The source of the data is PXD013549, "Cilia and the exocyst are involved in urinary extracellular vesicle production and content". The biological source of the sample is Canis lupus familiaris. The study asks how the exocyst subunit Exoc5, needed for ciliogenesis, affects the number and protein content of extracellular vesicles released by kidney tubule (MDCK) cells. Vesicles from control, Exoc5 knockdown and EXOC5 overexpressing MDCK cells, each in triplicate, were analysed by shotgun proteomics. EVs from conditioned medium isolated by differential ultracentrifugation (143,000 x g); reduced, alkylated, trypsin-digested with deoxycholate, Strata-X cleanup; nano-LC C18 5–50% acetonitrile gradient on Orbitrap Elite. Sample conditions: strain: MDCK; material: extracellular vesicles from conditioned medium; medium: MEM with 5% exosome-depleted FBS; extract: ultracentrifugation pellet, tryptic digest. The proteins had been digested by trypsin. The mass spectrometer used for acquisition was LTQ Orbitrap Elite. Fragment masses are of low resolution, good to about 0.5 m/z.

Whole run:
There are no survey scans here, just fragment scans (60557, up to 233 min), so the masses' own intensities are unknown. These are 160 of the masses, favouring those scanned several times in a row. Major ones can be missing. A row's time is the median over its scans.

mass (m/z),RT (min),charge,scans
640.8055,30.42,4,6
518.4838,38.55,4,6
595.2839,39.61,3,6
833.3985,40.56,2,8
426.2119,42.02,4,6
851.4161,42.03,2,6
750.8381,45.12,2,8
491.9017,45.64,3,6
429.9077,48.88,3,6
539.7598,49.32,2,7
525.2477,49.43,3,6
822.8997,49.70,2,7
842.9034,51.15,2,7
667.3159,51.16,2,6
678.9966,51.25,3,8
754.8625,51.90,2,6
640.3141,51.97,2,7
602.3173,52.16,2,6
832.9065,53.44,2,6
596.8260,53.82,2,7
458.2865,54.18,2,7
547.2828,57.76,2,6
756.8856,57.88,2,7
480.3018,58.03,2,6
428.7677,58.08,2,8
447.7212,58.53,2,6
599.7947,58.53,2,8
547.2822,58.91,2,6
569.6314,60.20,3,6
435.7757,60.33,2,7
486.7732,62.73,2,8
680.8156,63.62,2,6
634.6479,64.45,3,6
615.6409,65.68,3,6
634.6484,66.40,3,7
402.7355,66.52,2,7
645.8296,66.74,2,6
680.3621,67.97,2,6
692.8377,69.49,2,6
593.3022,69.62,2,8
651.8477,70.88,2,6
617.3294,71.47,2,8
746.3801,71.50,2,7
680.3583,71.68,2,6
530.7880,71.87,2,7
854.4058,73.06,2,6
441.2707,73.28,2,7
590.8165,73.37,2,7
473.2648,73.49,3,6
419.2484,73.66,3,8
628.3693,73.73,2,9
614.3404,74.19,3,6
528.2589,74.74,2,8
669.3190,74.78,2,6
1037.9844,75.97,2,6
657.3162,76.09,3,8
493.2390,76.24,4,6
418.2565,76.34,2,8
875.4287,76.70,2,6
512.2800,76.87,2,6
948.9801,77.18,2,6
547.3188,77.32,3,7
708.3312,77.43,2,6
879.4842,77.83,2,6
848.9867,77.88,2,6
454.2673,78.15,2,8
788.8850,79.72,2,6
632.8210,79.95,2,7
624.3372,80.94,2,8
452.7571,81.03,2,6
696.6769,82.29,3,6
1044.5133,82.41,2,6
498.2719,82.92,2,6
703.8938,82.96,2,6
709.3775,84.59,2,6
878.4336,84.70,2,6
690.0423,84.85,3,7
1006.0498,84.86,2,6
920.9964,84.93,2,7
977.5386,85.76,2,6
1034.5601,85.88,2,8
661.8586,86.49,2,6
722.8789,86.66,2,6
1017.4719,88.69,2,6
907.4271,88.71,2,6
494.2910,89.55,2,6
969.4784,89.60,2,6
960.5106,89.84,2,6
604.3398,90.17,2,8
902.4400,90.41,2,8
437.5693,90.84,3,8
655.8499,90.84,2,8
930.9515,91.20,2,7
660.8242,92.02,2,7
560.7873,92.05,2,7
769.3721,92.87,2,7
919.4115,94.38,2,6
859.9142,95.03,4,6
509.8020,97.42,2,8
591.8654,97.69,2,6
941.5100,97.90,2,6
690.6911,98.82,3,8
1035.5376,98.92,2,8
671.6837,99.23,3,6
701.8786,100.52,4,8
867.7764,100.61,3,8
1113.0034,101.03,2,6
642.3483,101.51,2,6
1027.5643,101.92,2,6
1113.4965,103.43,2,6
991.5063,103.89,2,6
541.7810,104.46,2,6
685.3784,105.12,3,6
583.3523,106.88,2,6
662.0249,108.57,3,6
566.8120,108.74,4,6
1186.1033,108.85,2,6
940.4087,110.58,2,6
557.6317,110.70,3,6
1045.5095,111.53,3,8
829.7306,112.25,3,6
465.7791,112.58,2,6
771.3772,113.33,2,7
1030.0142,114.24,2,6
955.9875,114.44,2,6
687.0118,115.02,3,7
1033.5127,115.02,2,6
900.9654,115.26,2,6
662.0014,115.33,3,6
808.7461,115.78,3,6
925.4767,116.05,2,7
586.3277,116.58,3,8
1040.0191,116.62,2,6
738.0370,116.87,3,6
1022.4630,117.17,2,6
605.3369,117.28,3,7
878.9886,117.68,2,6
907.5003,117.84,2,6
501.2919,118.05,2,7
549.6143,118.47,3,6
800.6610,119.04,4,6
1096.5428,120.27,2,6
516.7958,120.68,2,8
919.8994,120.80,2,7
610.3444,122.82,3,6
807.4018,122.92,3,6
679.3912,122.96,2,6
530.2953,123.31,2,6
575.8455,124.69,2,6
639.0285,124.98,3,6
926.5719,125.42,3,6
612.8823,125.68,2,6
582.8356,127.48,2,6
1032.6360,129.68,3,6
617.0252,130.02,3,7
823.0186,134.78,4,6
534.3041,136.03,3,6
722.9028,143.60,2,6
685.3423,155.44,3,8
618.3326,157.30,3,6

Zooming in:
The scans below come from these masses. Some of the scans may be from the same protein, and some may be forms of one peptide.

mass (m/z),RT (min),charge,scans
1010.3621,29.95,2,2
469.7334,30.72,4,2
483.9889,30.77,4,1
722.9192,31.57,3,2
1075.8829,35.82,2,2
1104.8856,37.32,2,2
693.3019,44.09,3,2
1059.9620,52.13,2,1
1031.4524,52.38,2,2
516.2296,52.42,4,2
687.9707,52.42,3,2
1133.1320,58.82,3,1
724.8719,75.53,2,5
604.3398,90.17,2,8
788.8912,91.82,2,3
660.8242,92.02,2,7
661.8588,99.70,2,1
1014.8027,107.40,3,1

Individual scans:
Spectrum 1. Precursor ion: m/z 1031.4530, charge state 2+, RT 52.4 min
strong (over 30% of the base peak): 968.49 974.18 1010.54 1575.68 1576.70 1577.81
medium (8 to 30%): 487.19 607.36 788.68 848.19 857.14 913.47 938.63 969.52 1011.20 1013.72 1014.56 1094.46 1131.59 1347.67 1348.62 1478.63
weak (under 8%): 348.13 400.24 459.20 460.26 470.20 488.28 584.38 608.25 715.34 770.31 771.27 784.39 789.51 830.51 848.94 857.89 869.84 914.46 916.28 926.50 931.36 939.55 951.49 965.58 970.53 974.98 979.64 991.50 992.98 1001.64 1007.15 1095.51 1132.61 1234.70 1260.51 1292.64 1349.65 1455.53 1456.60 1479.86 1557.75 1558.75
Rank 1: DAYHPMSEYPTYHTHGR - 99%
Source protein: Mucin-1 (MUC1, A0A8C0PE41)
Assignments:
459.20,a4
487.19,b4
488.28,b4 M+1
584.38,b5
607.36,y5
608.25,y5 M+1
715.34,b6
770.31,y6
784.39,b7-H2O
788.68,y13++
848.19,y14-H2O++
857.14,y14++
913.47,b8-H2O
914.46,b8-H2O M+1
931.36,b8
938.63,y15++
951.49,y8-NH3
968.49,y8
969.52,y8 M+1
974.18,y16++
1094.46,b9
1095.51,b9 M+1
1131.59,y9
1132.61,y9 M+1
1260.51,y10
1292.64,b11
1347.67,y11
1348.62,y11 M+1
1455.53,b12
1478.63,y12
1557.75,y13-H2O
1575.68,y13
1576.70,y13 M+1

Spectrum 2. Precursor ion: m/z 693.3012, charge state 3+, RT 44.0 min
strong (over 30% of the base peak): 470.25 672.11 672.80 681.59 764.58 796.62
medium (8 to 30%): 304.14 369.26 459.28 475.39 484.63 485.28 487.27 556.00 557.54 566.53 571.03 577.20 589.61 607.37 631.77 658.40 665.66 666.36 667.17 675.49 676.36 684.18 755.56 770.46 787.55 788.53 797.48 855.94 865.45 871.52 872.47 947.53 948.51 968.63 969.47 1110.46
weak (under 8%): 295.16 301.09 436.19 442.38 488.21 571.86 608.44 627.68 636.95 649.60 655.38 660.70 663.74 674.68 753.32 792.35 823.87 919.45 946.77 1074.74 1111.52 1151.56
Against scan 1, the neutral mass is about 15.99 Da heavier. Recurring here: scan 1's b4, y5, y6 and y8. Shifted by that mass, divided by the ion's charge: that scan's b8 to 947.53, b9 to 1110.46, y13++ to 796.62, y15++ to 946.77.
Rank 1: DAYHPM[Oxidation]SEYPTYHTHGR - 99%
Source protein: Mucin-1 (MUC1, A0A8C0PE41)
Assignments:
369.26,y3
436.19,y7++
459.28,a4
470.25,y4
487.27,b4
488.21,b4 M+1
556.00,b9++
566.53,y9++
577.20,y14+++
607.37,y5
608.44,y5 M+1
753.32,y6-NH3
770.46,y6
787.55,y13-H2O++
796.62,y13++
871.52,y7
946.77,y15++
947.53,b8
948.51,b8 M+1
968.63,y8
1110.46,b9
1111.52,b9 M+1

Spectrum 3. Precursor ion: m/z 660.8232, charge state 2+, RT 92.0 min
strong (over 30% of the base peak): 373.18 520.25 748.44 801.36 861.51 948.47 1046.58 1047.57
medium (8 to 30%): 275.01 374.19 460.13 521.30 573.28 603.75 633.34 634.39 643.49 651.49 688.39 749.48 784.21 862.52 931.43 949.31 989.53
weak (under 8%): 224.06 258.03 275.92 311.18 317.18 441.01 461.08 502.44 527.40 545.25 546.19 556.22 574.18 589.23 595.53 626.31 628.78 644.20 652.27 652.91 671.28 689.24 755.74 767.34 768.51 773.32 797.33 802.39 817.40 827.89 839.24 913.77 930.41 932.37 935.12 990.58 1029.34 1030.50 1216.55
Rank 1: NC[Carbamidomethyl]GQLDIFPTR - 99%
Source protein: Mucin-1 (MUC1, A0A8C0PE41)
Assignments:
258.03,b2-NH3
275.01,b2
317.18,y5++
373.18,y3
374.19,y3 M+1
460.13,b4
461.08,b4 M+1
520.25,y4
521.30,y4 M+1
545.25,a5
556.22,b5-NH3
573.28,b5
574.18,b5 M+1
603.75,y10++
633.34,y5
634.39,y5 M+1
671.28,b6-NH3
688.39,b6
689.24,b6 M+1
748.44,y6
749.48,y6 M+1
773.32,a7
801.36,b7
802.39,b7 M+1
861.51,y7
862.52,y7 M+1
930.41,b8-H2O
931.43,b8-NH3
932.37,b8-NH3 M+1
948.47,b8
949.31,b8 M+1
989.53,y8
990.58,y8 M+1
1046.58,y9

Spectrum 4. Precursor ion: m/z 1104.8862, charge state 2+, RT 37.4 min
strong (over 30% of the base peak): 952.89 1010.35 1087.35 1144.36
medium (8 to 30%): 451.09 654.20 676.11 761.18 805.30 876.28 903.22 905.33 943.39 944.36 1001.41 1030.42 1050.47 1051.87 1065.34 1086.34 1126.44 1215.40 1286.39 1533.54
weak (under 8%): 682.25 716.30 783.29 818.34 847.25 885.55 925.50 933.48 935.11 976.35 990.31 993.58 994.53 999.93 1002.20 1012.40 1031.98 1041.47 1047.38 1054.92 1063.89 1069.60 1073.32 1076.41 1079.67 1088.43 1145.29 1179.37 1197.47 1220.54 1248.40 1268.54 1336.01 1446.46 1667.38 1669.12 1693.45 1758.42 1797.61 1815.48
Rank 1: [Acetyl]-M[Oxidation]DPNC[Carbamidomethyl]SC[Carbamidomethyl]AAGGSC[Carbamidomethyl]TC[Carbamidomethyl]AGSC[Carbamidomethyl]K - 99%
Source protein: Metallothionein-2 (MT2A, Q9XST5)
Assignments:
451.09,y4
676.11,b5
682.25,y6
783.29,y7
847.25,y16++
905.33,b7-H2O
943.39,y8
944.36,y8 M+1
952.89,y18++
976.35,b8-H2O
1001.41,y19-H2O++
1010.35,y19++
1012.40,y9-H2O
1030.42,y9
1047.38,b9-H2O
1065.34,b9
1087.35,y10
1088.43,y10 M+1
1126.44,y11-H2O
1144.36,y11
1145.29,y11 M+1
1179.37,b11
1197.47,y12-H2O
1215.40,y12
1248.40,b12-H2O
1268.54,y13-H2O
1286.39,y13
1446.46,y14
1533.54,y15
1693.45,y16
1758.42,b16
1797.61,b17-H2O
1815.48,b17

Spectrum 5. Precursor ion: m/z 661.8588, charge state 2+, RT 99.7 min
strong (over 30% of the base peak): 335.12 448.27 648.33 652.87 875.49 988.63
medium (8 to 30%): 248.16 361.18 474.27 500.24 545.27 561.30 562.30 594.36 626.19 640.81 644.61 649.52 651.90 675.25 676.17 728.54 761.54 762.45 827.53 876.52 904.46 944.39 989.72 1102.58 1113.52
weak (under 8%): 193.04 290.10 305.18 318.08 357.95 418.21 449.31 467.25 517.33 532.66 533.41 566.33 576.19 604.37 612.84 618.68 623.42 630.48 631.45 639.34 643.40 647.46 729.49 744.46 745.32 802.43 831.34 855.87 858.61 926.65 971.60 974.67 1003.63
Rank 1: [Carbamidomethyl]-YNLNISSISVR - 85% or something else - 15%
Source protein: Mucin-1 (MUC1, A0A8C0PE41)
Assignments:
193.04,a1
318.08,b2-NH3
335.12,b2
361.18,y3
448.27,b3
449.31,b3 M+1
474.27,y4
545.27,b4-NH3
561.30,y5
562.30,b4
648.33,y6
649.52,y6 M+1
652.87,p-H2O++
675.25,b5
676.17,b5 M+1
745.32,b6-NH3
761.54,y7
831.34,b7-H2O
875.49,y8
876.52,y8 M+1
944.39,b8-H2O
971.60,y9-NH3
988.63,y9
989.72,y9 M+1
1102.58,y10

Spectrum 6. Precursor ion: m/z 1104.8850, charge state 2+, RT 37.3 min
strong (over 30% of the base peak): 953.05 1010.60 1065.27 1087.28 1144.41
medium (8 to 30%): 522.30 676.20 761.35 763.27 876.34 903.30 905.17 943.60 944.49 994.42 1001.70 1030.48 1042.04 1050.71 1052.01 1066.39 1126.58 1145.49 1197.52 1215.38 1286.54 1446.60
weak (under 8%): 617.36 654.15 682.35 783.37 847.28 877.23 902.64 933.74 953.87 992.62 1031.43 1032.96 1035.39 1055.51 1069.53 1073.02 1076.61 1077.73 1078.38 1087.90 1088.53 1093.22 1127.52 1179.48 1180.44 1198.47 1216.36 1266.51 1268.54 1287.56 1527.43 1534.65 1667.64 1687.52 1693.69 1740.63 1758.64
The same precursor as scan 4 and at about the same time. Recurring here: scan 4's y11, y12, y13, y14, y16, y16++, y18++ and y19++.
Rank 1: [Acetyl]-M[Oxidation]DPNC[Carbamidomethyl]SC[Carbamidomethyl]AAGGSC[Carbamidomethyl]TC[Carbamidomethyl]AGSC[Carbamidomethyl]K - 99%
Source protein: Metallothionein-2 (MT2A, Q9XST5)
Assignments:
522.30,y5
676.20,b5
682.35,y6
763.27,b6
783.37,y7
847.28,y16++
905.17,b7-H2O
943.60,y8
953.05,y18++
994.42,b8
1010.60,y19++
1030.48,y9
1031.43,y9 M+1
1065.27,b9
1066.39,b9 M+1
1069.53,y10-H2O
1087.28,y10
1126.58,y11-H2O
1144.41,y11
1145.49,y11 M+1
1179.48,b11
1180.44,b11 M+1
1197.52,y12-H2O
1215.38,y12
1216.36,y12 M+1
1266.51,b12
1268.54,y13-H2O
1286.54,y13
1287.56,y13 M+1
1446.60,y14
1527.43,b14
1687.52,b15
1693.69,y16
1740.63,b16-H2O
1758.64,b16

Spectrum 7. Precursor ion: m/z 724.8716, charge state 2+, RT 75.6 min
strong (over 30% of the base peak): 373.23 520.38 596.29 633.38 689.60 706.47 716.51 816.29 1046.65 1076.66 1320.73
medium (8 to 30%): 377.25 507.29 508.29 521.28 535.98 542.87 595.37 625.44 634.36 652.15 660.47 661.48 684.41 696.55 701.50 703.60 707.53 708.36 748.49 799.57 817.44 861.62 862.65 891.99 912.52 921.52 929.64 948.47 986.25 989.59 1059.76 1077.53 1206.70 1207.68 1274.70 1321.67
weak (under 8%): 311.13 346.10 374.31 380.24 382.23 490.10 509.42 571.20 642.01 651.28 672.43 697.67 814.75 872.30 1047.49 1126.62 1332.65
Against scan 3, this peptide measures about 128.10 Da heavier. The peaks in common include scan 3's y3, y4, y5, y6, y7, y8 and y9. Shifted by that mass: that scan's b5 to 701.50 (b6 here), b7 to 929.64 (b8 here), b8 to 1076.66 (b9 here).
Rank 1: KNC[Carbamidomethyl]GQLDIFPTR - 99%
Source protein: Mucin-1 (MUC1, A0A8C0PE41)
Assignments:
373.23,y3
374.31,y3 M+1
520.38,y4
521.28,y4 M+1
571.20,b5-NH3
633.38,y5
634.36,y5 M+1
684.41,b6-NH3
701.50,b6
748.49,y6
861.62,y7
862.65,y7 M+1
912.52,b8-NH3
929.64,b8
989.59,y8
1046.65,y9
1047.49,y9 M+1
1076.66,b9
1077.53,b9 M+1
1206.70,y10
1274.70,b11
1320.73,y11
1321.67,y11 M+1

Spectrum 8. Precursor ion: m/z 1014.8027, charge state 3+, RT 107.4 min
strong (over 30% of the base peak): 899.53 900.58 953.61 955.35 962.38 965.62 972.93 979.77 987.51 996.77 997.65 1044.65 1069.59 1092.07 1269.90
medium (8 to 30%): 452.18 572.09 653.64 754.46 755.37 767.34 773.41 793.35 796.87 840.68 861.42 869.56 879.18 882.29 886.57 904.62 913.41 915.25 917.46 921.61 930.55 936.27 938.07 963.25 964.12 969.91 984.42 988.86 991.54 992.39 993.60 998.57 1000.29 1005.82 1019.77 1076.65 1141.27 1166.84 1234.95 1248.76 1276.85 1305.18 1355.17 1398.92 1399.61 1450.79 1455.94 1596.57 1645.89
Rank 1: RSPYEEVSAGN[Deamidated]GGSSLSYMNPNPAATSANL - 80% or something else - 20%
Source protein: Mucin-1 (MUC1, A0A8C0PE41), if the peptide is right
Assignments:
796.87,b16++
840.68,b17++
861.42,b7
955.35,y10
987.51,b19++
1044.65,b20++
1069.59,y11
1076.65,b10
1269.90,b25++
1399.61,b28++
1450.79,y14

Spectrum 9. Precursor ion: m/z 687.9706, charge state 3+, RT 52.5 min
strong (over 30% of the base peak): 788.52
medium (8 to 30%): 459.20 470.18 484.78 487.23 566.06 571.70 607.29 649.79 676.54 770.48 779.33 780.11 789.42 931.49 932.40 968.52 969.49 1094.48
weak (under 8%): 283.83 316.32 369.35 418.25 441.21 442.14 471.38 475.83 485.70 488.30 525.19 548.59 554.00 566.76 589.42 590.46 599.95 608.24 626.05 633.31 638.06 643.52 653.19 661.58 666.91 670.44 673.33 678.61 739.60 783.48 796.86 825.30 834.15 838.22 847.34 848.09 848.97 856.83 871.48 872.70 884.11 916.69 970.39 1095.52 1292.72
The same neutral mass as scan 1, at another charge and at about the same time. Shared peaks include that scan's b4, b8, b9, b11, y5, y6, y8 and y13++.
Rank 1: DAYHPMSEYPTYHTHGR - 99%
Source protein: Mucin-1 (MUC1, A0A8C0PE41)
Assignments:
369.35,y3
459.20,a4
470.18,y4 or b4-NH3
484.78,y8++
487.23,b4
488.30,b4 M+1
571.70,y14+++
589.42,y5-H2O
607.29,y5
608.24,y5 M+1
649.79,y16+++
770.48,y6
779.33,y13-H2O++
788.52,y13++
796.86,b13++
871.48,y7
931.49,b8
932.40,b8 M+1
968.52,y8
1094.48,b9
1095.52,b9 M+1
1292.72,b11

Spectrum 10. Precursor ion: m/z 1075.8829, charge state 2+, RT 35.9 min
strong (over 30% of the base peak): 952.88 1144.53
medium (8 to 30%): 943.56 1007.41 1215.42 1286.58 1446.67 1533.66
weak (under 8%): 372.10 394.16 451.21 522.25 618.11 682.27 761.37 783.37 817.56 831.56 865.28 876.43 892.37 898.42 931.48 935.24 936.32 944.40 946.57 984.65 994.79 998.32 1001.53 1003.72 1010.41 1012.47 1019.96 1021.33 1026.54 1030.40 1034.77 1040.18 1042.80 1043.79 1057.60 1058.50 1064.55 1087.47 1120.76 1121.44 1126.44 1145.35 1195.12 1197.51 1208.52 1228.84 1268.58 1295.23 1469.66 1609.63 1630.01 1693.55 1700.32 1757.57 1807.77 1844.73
Compared with scan 6, the neutral mass is about 58.00 Da lighter. Shared peaks include that scan's y10, y11, y12, y13, y14, y16, y18++ and y19++. Shifted by that mass: that scan's b5 to 618.11, b8 to 936.32, b9 to 1007.41, b11 to 1121.44, b12 to 1208.52.
Rank 1: MDPNC[Carbamidomethyl]SC[Carbamidomethyl]AAGGSC[Carbamidomethyl]TC[Carbamidomethyl]AGSC[Carbamidomethyl]K - 99%
Source protein: Metallothionein-2 (MT2A, Q9XST5)
Assignments:
451.21,y4
522.25,y5
618.11,b5
682.27,y6
783.37,y7
865.28,b7
936.32,b8
943.56,y8
944.40,y8 M+1
952.88,y18++
1001.53,y19-H2O++
1007.41,b9
1010.41,y19++
1012.47,y9-H2O
1030.40,y9
1064.55,b10
1087.47,y10
1121.44,b11
1126.44,y11-H2O
1144.53,y11
1145.35,y11 M+1
1197.51,y12-H2O
1208.52,b12
1215.42,y12
1268.58,y13-H2O
1286.58,y13
1446.67,y14
1469.66,b14
1533.66,y15
1693.55,y16
1757.57,b17
1844.73,b18

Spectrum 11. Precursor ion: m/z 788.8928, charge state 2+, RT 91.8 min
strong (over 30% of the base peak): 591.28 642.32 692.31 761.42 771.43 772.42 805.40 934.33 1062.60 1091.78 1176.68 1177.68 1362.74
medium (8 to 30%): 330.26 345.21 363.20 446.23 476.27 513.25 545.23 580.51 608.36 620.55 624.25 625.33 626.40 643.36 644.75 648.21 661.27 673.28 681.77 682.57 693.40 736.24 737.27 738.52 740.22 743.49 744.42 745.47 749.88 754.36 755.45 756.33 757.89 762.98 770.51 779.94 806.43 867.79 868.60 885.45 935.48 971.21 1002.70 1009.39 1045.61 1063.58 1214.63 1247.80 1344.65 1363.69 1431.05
Rank 1: no confident match

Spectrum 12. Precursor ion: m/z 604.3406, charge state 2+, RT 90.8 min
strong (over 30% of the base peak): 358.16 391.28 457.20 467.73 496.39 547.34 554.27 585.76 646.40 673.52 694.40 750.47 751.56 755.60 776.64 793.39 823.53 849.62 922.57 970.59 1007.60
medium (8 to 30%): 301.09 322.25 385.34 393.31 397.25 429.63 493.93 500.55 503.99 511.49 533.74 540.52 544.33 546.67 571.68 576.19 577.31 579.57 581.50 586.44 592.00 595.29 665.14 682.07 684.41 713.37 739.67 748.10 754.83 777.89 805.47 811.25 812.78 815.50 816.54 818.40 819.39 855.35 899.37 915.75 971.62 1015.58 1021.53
Rank 1: SVVVESTLAFR - 99%
Source protein: Mucin-1 (MUC1, A0A8C0PE41)
Assignments:
322.25,y2
385.34,b4
393.31,y3
511.49,y9++
595.29,p-H2O++
684.41,b7-H2O
694.40,y6
805.47,y7-H2O
815.50,b8
823.53,y7
922.57,y8
1015.58,b10-H2O
1021.53,y9

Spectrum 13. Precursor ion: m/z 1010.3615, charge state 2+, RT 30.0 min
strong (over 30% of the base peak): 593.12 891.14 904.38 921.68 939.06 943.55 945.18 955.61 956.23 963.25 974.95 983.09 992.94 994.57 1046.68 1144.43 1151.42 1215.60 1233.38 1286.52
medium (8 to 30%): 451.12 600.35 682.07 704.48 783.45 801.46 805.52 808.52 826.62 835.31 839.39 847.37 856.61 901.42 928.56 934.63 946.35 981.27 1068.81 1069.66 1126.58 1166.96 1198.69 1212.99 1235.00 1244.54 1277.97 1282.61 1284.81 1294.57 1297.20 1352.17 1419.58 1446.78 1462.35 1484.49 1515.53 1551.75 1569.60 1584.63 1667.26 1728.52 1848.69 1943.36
Against scan 10, the neutral mass is about 131.04 Da lighter. The peaks in common include that scan's y4, y7, y8, y11, y12, y13 and y14. Shifted by that mass: scan 10's b8 to 805.52 (b7 here).
Rank 1: DPNC[Carbamidomethyl]SC[Carbamidomethyl]AAGGSC[Carbamidomethyl]TC[Carbamidomethyl]AGSC[Carbamidomethyl]K - 99%
Source protein: Metallothionein-2 (MT2A, Q9XST5)
Assignments:
451.12,y4
783.45,y7
805.52,b7
847.37,y16++
904.38,y17++
943.55,y8
1126.58,y11-H2O
1144.43,y11
1215.60,y12
1286.52,y13
1446.78,y14
1551.75,b15-H2O
1569.60,b15

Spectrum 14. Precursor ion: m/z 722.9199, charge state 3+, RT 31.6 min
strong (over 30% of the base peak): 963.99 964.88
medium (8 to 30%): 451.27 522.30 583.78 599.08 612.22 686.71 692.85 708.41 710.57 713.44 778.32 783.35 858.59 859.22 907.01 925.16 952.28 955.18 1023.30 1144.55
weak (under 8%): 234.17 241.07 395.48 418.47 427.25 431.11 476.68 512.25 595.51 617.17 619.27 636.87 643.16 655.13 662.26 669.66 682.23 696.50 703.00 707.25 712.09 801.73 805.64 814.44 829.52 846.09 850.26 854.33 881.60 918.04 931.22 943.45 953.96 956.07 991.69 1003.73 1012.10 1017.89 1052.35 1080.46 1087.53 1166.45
Compared with scan 10, this peptide measures about 15.99 Da heavier. Recurring here: that scan's y4, y5, y6, y7, y8, y10 and y11. Moved by the same mass: scan 10's b8 to 952.28, b9 to 1023.30, b10 to 1080.46.
Rank 1: M[Oxidation]DPNC[Carbamidomethyl]SC[Carbamidomethyl]AAGGSC[Carbamidomethyl]TC[Carbamidomethyl]AGSC[Carbamidomethyl]K - 90%
Source protein: Metallothionein-2 (MT2A, Q9XST5)
Assignments:
451.27,y4
522.30,y5
682.23,y6
692.85,b13++
783.35,y7
859.22,b16++
943.45,y8
952.28,b8
1023.30,b9
1080.46,b10
1087.53,y10
1144.55,y11

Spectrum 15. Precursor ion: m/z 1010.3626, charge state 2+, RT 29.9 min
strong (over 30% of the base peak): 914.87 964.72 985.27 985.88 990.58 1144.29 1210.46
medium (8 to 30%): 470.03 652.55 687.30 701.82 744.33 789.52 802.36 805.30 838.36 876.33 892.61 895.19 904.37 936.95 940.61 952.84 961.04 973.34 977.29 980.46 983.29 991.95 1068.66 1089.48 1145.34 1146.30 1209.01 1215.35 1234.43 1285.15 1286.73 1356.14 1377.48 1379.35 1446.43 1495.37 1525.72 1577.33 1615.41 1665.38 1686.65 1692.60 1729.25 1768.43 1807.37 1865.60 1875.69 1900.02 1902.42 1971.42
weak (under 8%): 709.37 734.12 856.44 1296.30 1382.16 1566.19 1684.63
Same precursor as scan 13 and at about the same time. Shared peaks include scan 13's b7, y11, y12, y14 and y17++.
Rank 1: DPNC[Carbamidomethyl]SC[Carbamidomethyl]AAGGSC[Carbamidomethyl]TC[Carbamidomethyl]AGSC[Carbamidomethyl]K - 90%
Source protein: Metallothionein-2 (MT2A, Q9XST5)
Assignments:
470.03,b4-NH3
734.12,b6
805.30,b7
876.33,b8
904.37,y17++
952.84,y18++
973.34,b10-NH3
990.58,b10
1144.29,y11
1145.34,y11 M+1
1215.35,y12
1446.43,y14
1807.37,y17

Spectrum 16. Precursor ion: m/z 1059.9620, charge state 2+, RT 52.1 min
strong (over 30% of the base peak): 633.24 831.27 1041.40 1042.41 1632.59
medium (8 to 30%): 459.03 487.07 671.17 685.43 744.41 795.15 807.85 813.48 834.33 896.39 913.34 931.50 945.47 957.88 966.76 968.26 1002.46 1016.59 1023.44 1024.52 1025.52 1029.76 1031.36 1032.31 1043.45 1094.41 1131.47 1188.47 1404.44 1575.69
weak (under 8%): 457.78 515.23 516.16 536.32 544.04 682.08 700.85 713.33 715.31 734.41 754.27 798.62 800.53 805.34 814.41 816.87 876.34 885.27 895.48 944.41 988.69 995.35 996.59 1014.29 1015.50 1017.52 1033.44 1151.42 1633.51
Rank 1: DAYHPMSEYPTYHTH[Carbamidomethyl]GR - 35% or DAYHPMSEYPTYH[Carbamidomethyl]THGR - 35% or something else - 30%
Source protein: Mucin-1 (MUC1, A0A8C0PE41), if the peptide is right
Assignments under the best match:
459.03,a4
487.07,b4
715.31,b6
807.85,y13-H2O++
816.87,y13++
885.27,y14++
913.34,b8-H2O
931.50,b8
957.88,y15-H2O++
966.76,y15++
1002.46,y16++
1094.41,b9
1188.47,y9
1404.44,y11
1632.59,y13
1633.51,y13 M+1

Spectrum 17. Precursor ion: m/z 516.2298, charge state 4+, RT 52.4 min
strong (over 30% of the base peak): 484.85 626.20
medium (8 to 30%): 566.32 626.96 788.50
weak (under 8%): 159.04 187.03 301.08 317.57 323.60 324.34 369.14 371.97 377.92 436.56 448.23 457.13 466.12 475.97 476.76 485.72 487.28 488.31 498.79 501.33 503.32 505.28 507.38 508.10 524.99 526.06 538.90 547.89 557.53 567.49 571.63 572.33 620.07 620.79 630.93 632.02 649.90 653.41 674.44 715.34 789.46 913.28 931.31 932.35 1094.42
The same neutral mass as scan 9, at another charge and at about the same time. Shared peaks include that scan's b4, b8, b9, y8++, y13++ and y16+++.
Rank 1: DAYHPMSEYPTYHTHGR - 99%
Source protein: Mucin-1 (MUC1, A0A8C0PE41)
Assignments:
159.04,a2
187.03,b2
323.60,y8+++
457.13,b8-H2O++
484.85,y8++
487.28,b4
526.06,y13+++
547.89,b9++
566.32,y9++ or b5-H2O
626.20,y15+++
649.90,y16+++
674.44,y11++
788.50,y13++
913.28,b8-H2O
931.31,b8
932.35,b8 M+1
1094.42,b9

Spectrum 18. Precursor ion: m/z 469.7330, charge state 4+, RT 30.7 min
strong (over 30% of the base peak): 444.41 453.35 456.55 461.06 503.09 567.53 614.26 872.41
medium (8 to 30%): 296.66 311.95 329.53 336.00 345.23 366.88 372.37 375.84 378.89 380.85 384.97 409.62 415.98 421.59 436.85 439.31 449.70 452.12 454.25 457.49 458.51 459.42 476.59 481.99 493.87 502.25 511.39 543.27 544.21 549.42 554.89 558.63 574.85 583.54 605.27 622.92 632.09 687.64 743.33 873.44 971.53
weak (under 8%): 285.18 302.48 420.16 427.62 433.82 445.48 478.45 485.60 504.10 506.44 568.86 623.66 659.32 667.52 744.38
Rank 1: ARGEEAEEVHGAHSAVAR - 99%
Source protein: Syntaxin 11 (LOC119879140, A0A8C0Q5P2)
Assignments:
285.18,b3
302.48,y9+++
345.23,y3
372.37,b7++
436.85,b8++
444.41,y9-H2O++
453.35,y9++
503.09,y10++ or y5
543.27,b5
554.89,b10++
567.53,y11++
583.54,b11++
614.26,b6
632.09,y12++
667.52,y13++
687.64,b13++
743.33,b7
744.38,b7 M+1
872.41,b8
873.44,b8 M+1
971.53,b9

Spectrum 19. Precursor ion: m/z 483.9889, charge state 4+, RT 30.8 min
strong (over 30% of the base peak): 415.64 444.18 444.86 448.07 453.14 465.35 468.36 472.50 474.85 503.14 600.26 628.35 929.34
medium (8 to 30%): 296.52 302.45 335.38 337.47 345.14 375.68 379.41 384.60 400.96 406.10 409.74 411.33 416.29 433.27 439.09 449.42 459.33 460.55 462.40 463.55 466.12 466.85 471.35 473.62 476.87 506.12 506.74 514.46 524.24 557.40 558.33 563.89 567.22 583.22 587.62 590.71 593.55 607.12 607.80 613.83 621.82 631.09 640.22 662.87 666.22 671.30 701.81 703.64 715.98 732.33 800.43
Rank 1: [Carbamidomethyl]-ARGEEAEEVHGAHSAVAR - 45% or ARGE[Carbamidomethyl]EAEEVHGAHSAVAR - 15% or something else - 40%
Source protein: Syntaxin 11 (LOC119879140, A0A8C0Q5P2), if the peptide is right
Assignments under the best match:
345.14,y3
416.29,y4
453.14,y9++
465.35,b8++
503.14,y5 or y10++
567.22,y11++
583.22,b10++ or b5-NH3
600.26,b5
671.30,b6
715.98,b13++
929.34,b8

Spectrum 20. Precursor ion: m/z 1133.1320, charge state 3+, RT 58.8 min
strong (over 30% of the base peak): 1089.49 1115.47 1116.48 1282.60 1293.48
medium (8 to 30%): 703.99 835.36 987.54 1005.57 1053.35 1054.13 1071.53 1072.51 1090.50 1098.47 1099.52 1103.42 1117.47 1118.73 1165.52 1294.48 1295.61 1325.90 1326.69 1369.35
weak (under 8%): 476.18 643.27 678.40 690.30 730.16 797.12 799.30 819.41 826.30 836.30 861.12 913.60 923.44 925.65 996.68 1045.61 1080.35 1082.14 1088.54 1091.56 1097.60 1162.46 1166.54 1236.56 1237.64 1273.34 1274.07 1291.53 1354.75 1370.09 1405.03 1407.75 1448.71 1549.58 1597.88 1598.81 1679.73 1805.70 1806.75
Rank 1: EGGGDSSASSPTEEEQEQGEIGAC[Carbamidomethyl]GEEGTAQEGK - 99%
Source protein: MARCKS-related protein (LOC119875993, A0A8C0PQM0)
Assignments:
643.27,b8-H2O
690.30,y7
703.99,y14++
797.12,y16++
819.41,y8
835.36,b10
836.30,b10 M+1
861.12,y17++
925.65,y18++
987.54,b20-H2O++ or y10-H2O
996.68,b20++
1005.57,y10
1053.35,b21++
1054.13,y20++
1118.73,y21++
1162.46,b13
1165.52,y11
1166.54,y11 M+1
1236.56,y12
1237.64,y12 M+1
1291.53,b14
1293.48,y13
1294.48,y13 M+1
1325.90,y25++
1354.75,b27++
1369.35,y26++
1805.70,b18
1806.75,b18 M+1

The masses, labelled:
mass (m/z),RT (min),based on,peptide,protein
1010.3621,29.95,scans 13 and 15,DPNC[Carbamidomethyl]SC[Carbamidomethyl]AAGGSC[Carbamidomethyl]TC[Carbamidomethyl]AGSC[Carbamidomethyl]K,MT2A
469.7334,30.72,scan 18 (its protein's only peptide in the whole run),ARGEEAEEVHGAHSAVAR,Syntaxin 11 (A0A8C0Q5P2) (rests on one peptide)
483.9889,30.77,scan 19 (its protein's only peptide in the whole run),[Carbamidomethyl]-ARGEEAEEVHGAHSAVAR (only a guess),"Syntaxin 11 (A0A8C0Q5P2), if the peptide is right (rests on one peptide)"
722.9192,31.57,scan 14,M[Oxidation]DPNC[Carbamidomethyl]SC[Carbamidomethyl]AAGGSC[Carbamidomethyl]TC[Carbamidomethyl]AGSC[Carbamidomethyl]K,MT2A
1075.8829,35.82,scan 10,MDPNC[Carbamidomethyl]SC[Carbamidomethyl]AAGGSC[Carbamidomethyl]TC[Carbamidomethyl]AGSC[Carbamidomethyl]K,MT2A
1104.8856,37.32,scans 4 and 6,[Acetyl]-M[Oxidation]DPNC[Carbamidomethyl]SC[Carbamidomethyl]AAGGSC[Carbamidomethyl]TC[Carbamidomethyl]AGSC[Carbamidomethyl]K,MT2A
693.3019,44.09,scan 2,DAYHPM[Oxidation]SEYPTYHTHGR,MUC1
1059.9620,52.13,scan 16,DAYHPMSEYPTYHTH[Carbamidomethyl]GR (only a guess),"MUC1, if the peptide is right"
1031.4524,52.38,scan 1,DAYHPMSEYPTYHTHGR,MUC1
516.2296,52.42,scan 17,DAYHPMSEYPTYHTHGR,MUC1
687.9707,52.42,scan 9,DAYHPMSEYPTYHTHGR,MUC1
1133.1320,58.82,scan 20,EGGGDSSASSPTEEEQEQGEIGAC[Carbamidomethyl]GEEGTAQEGK,MARCKS-related protein (A0A8C0PQM0)
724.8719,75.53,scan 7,KNC[Carbamidomethyl]GQLDIFPTR,MUC1
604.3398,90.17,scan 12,SVVVESTLAFR,MUC1
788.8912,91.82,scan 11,unknown,-
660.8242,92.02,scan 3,NC[Carbamidomethyl]GQLDIFPTR,MUC1
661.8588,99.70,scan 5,[Carbamidomethyl]-YNLNISSISVR,MUC1
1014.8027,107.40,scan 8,RSPYEEVSAGN[Deamidated]GGSSLSYMNPNPAATSANL (uncertain),"MUC1, if the peptide is right"

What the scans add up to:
- Scans 1, 2, 3, 5, 7, 9, 12 and 17: 5 peptides of Mucin-1 (MUC1, A0A8C0PE41). These scans cover residues 382-392, 414-424 and 471-499 of its 537 residues. Scans 8 and 16 may belong here too.
- Scans 4, 6, 10, 13, 14 and 15: 2 peptides of Metallothionein-2 (MT2A, Q9XST5). These scans cover residues 1-20 of its 61 residues.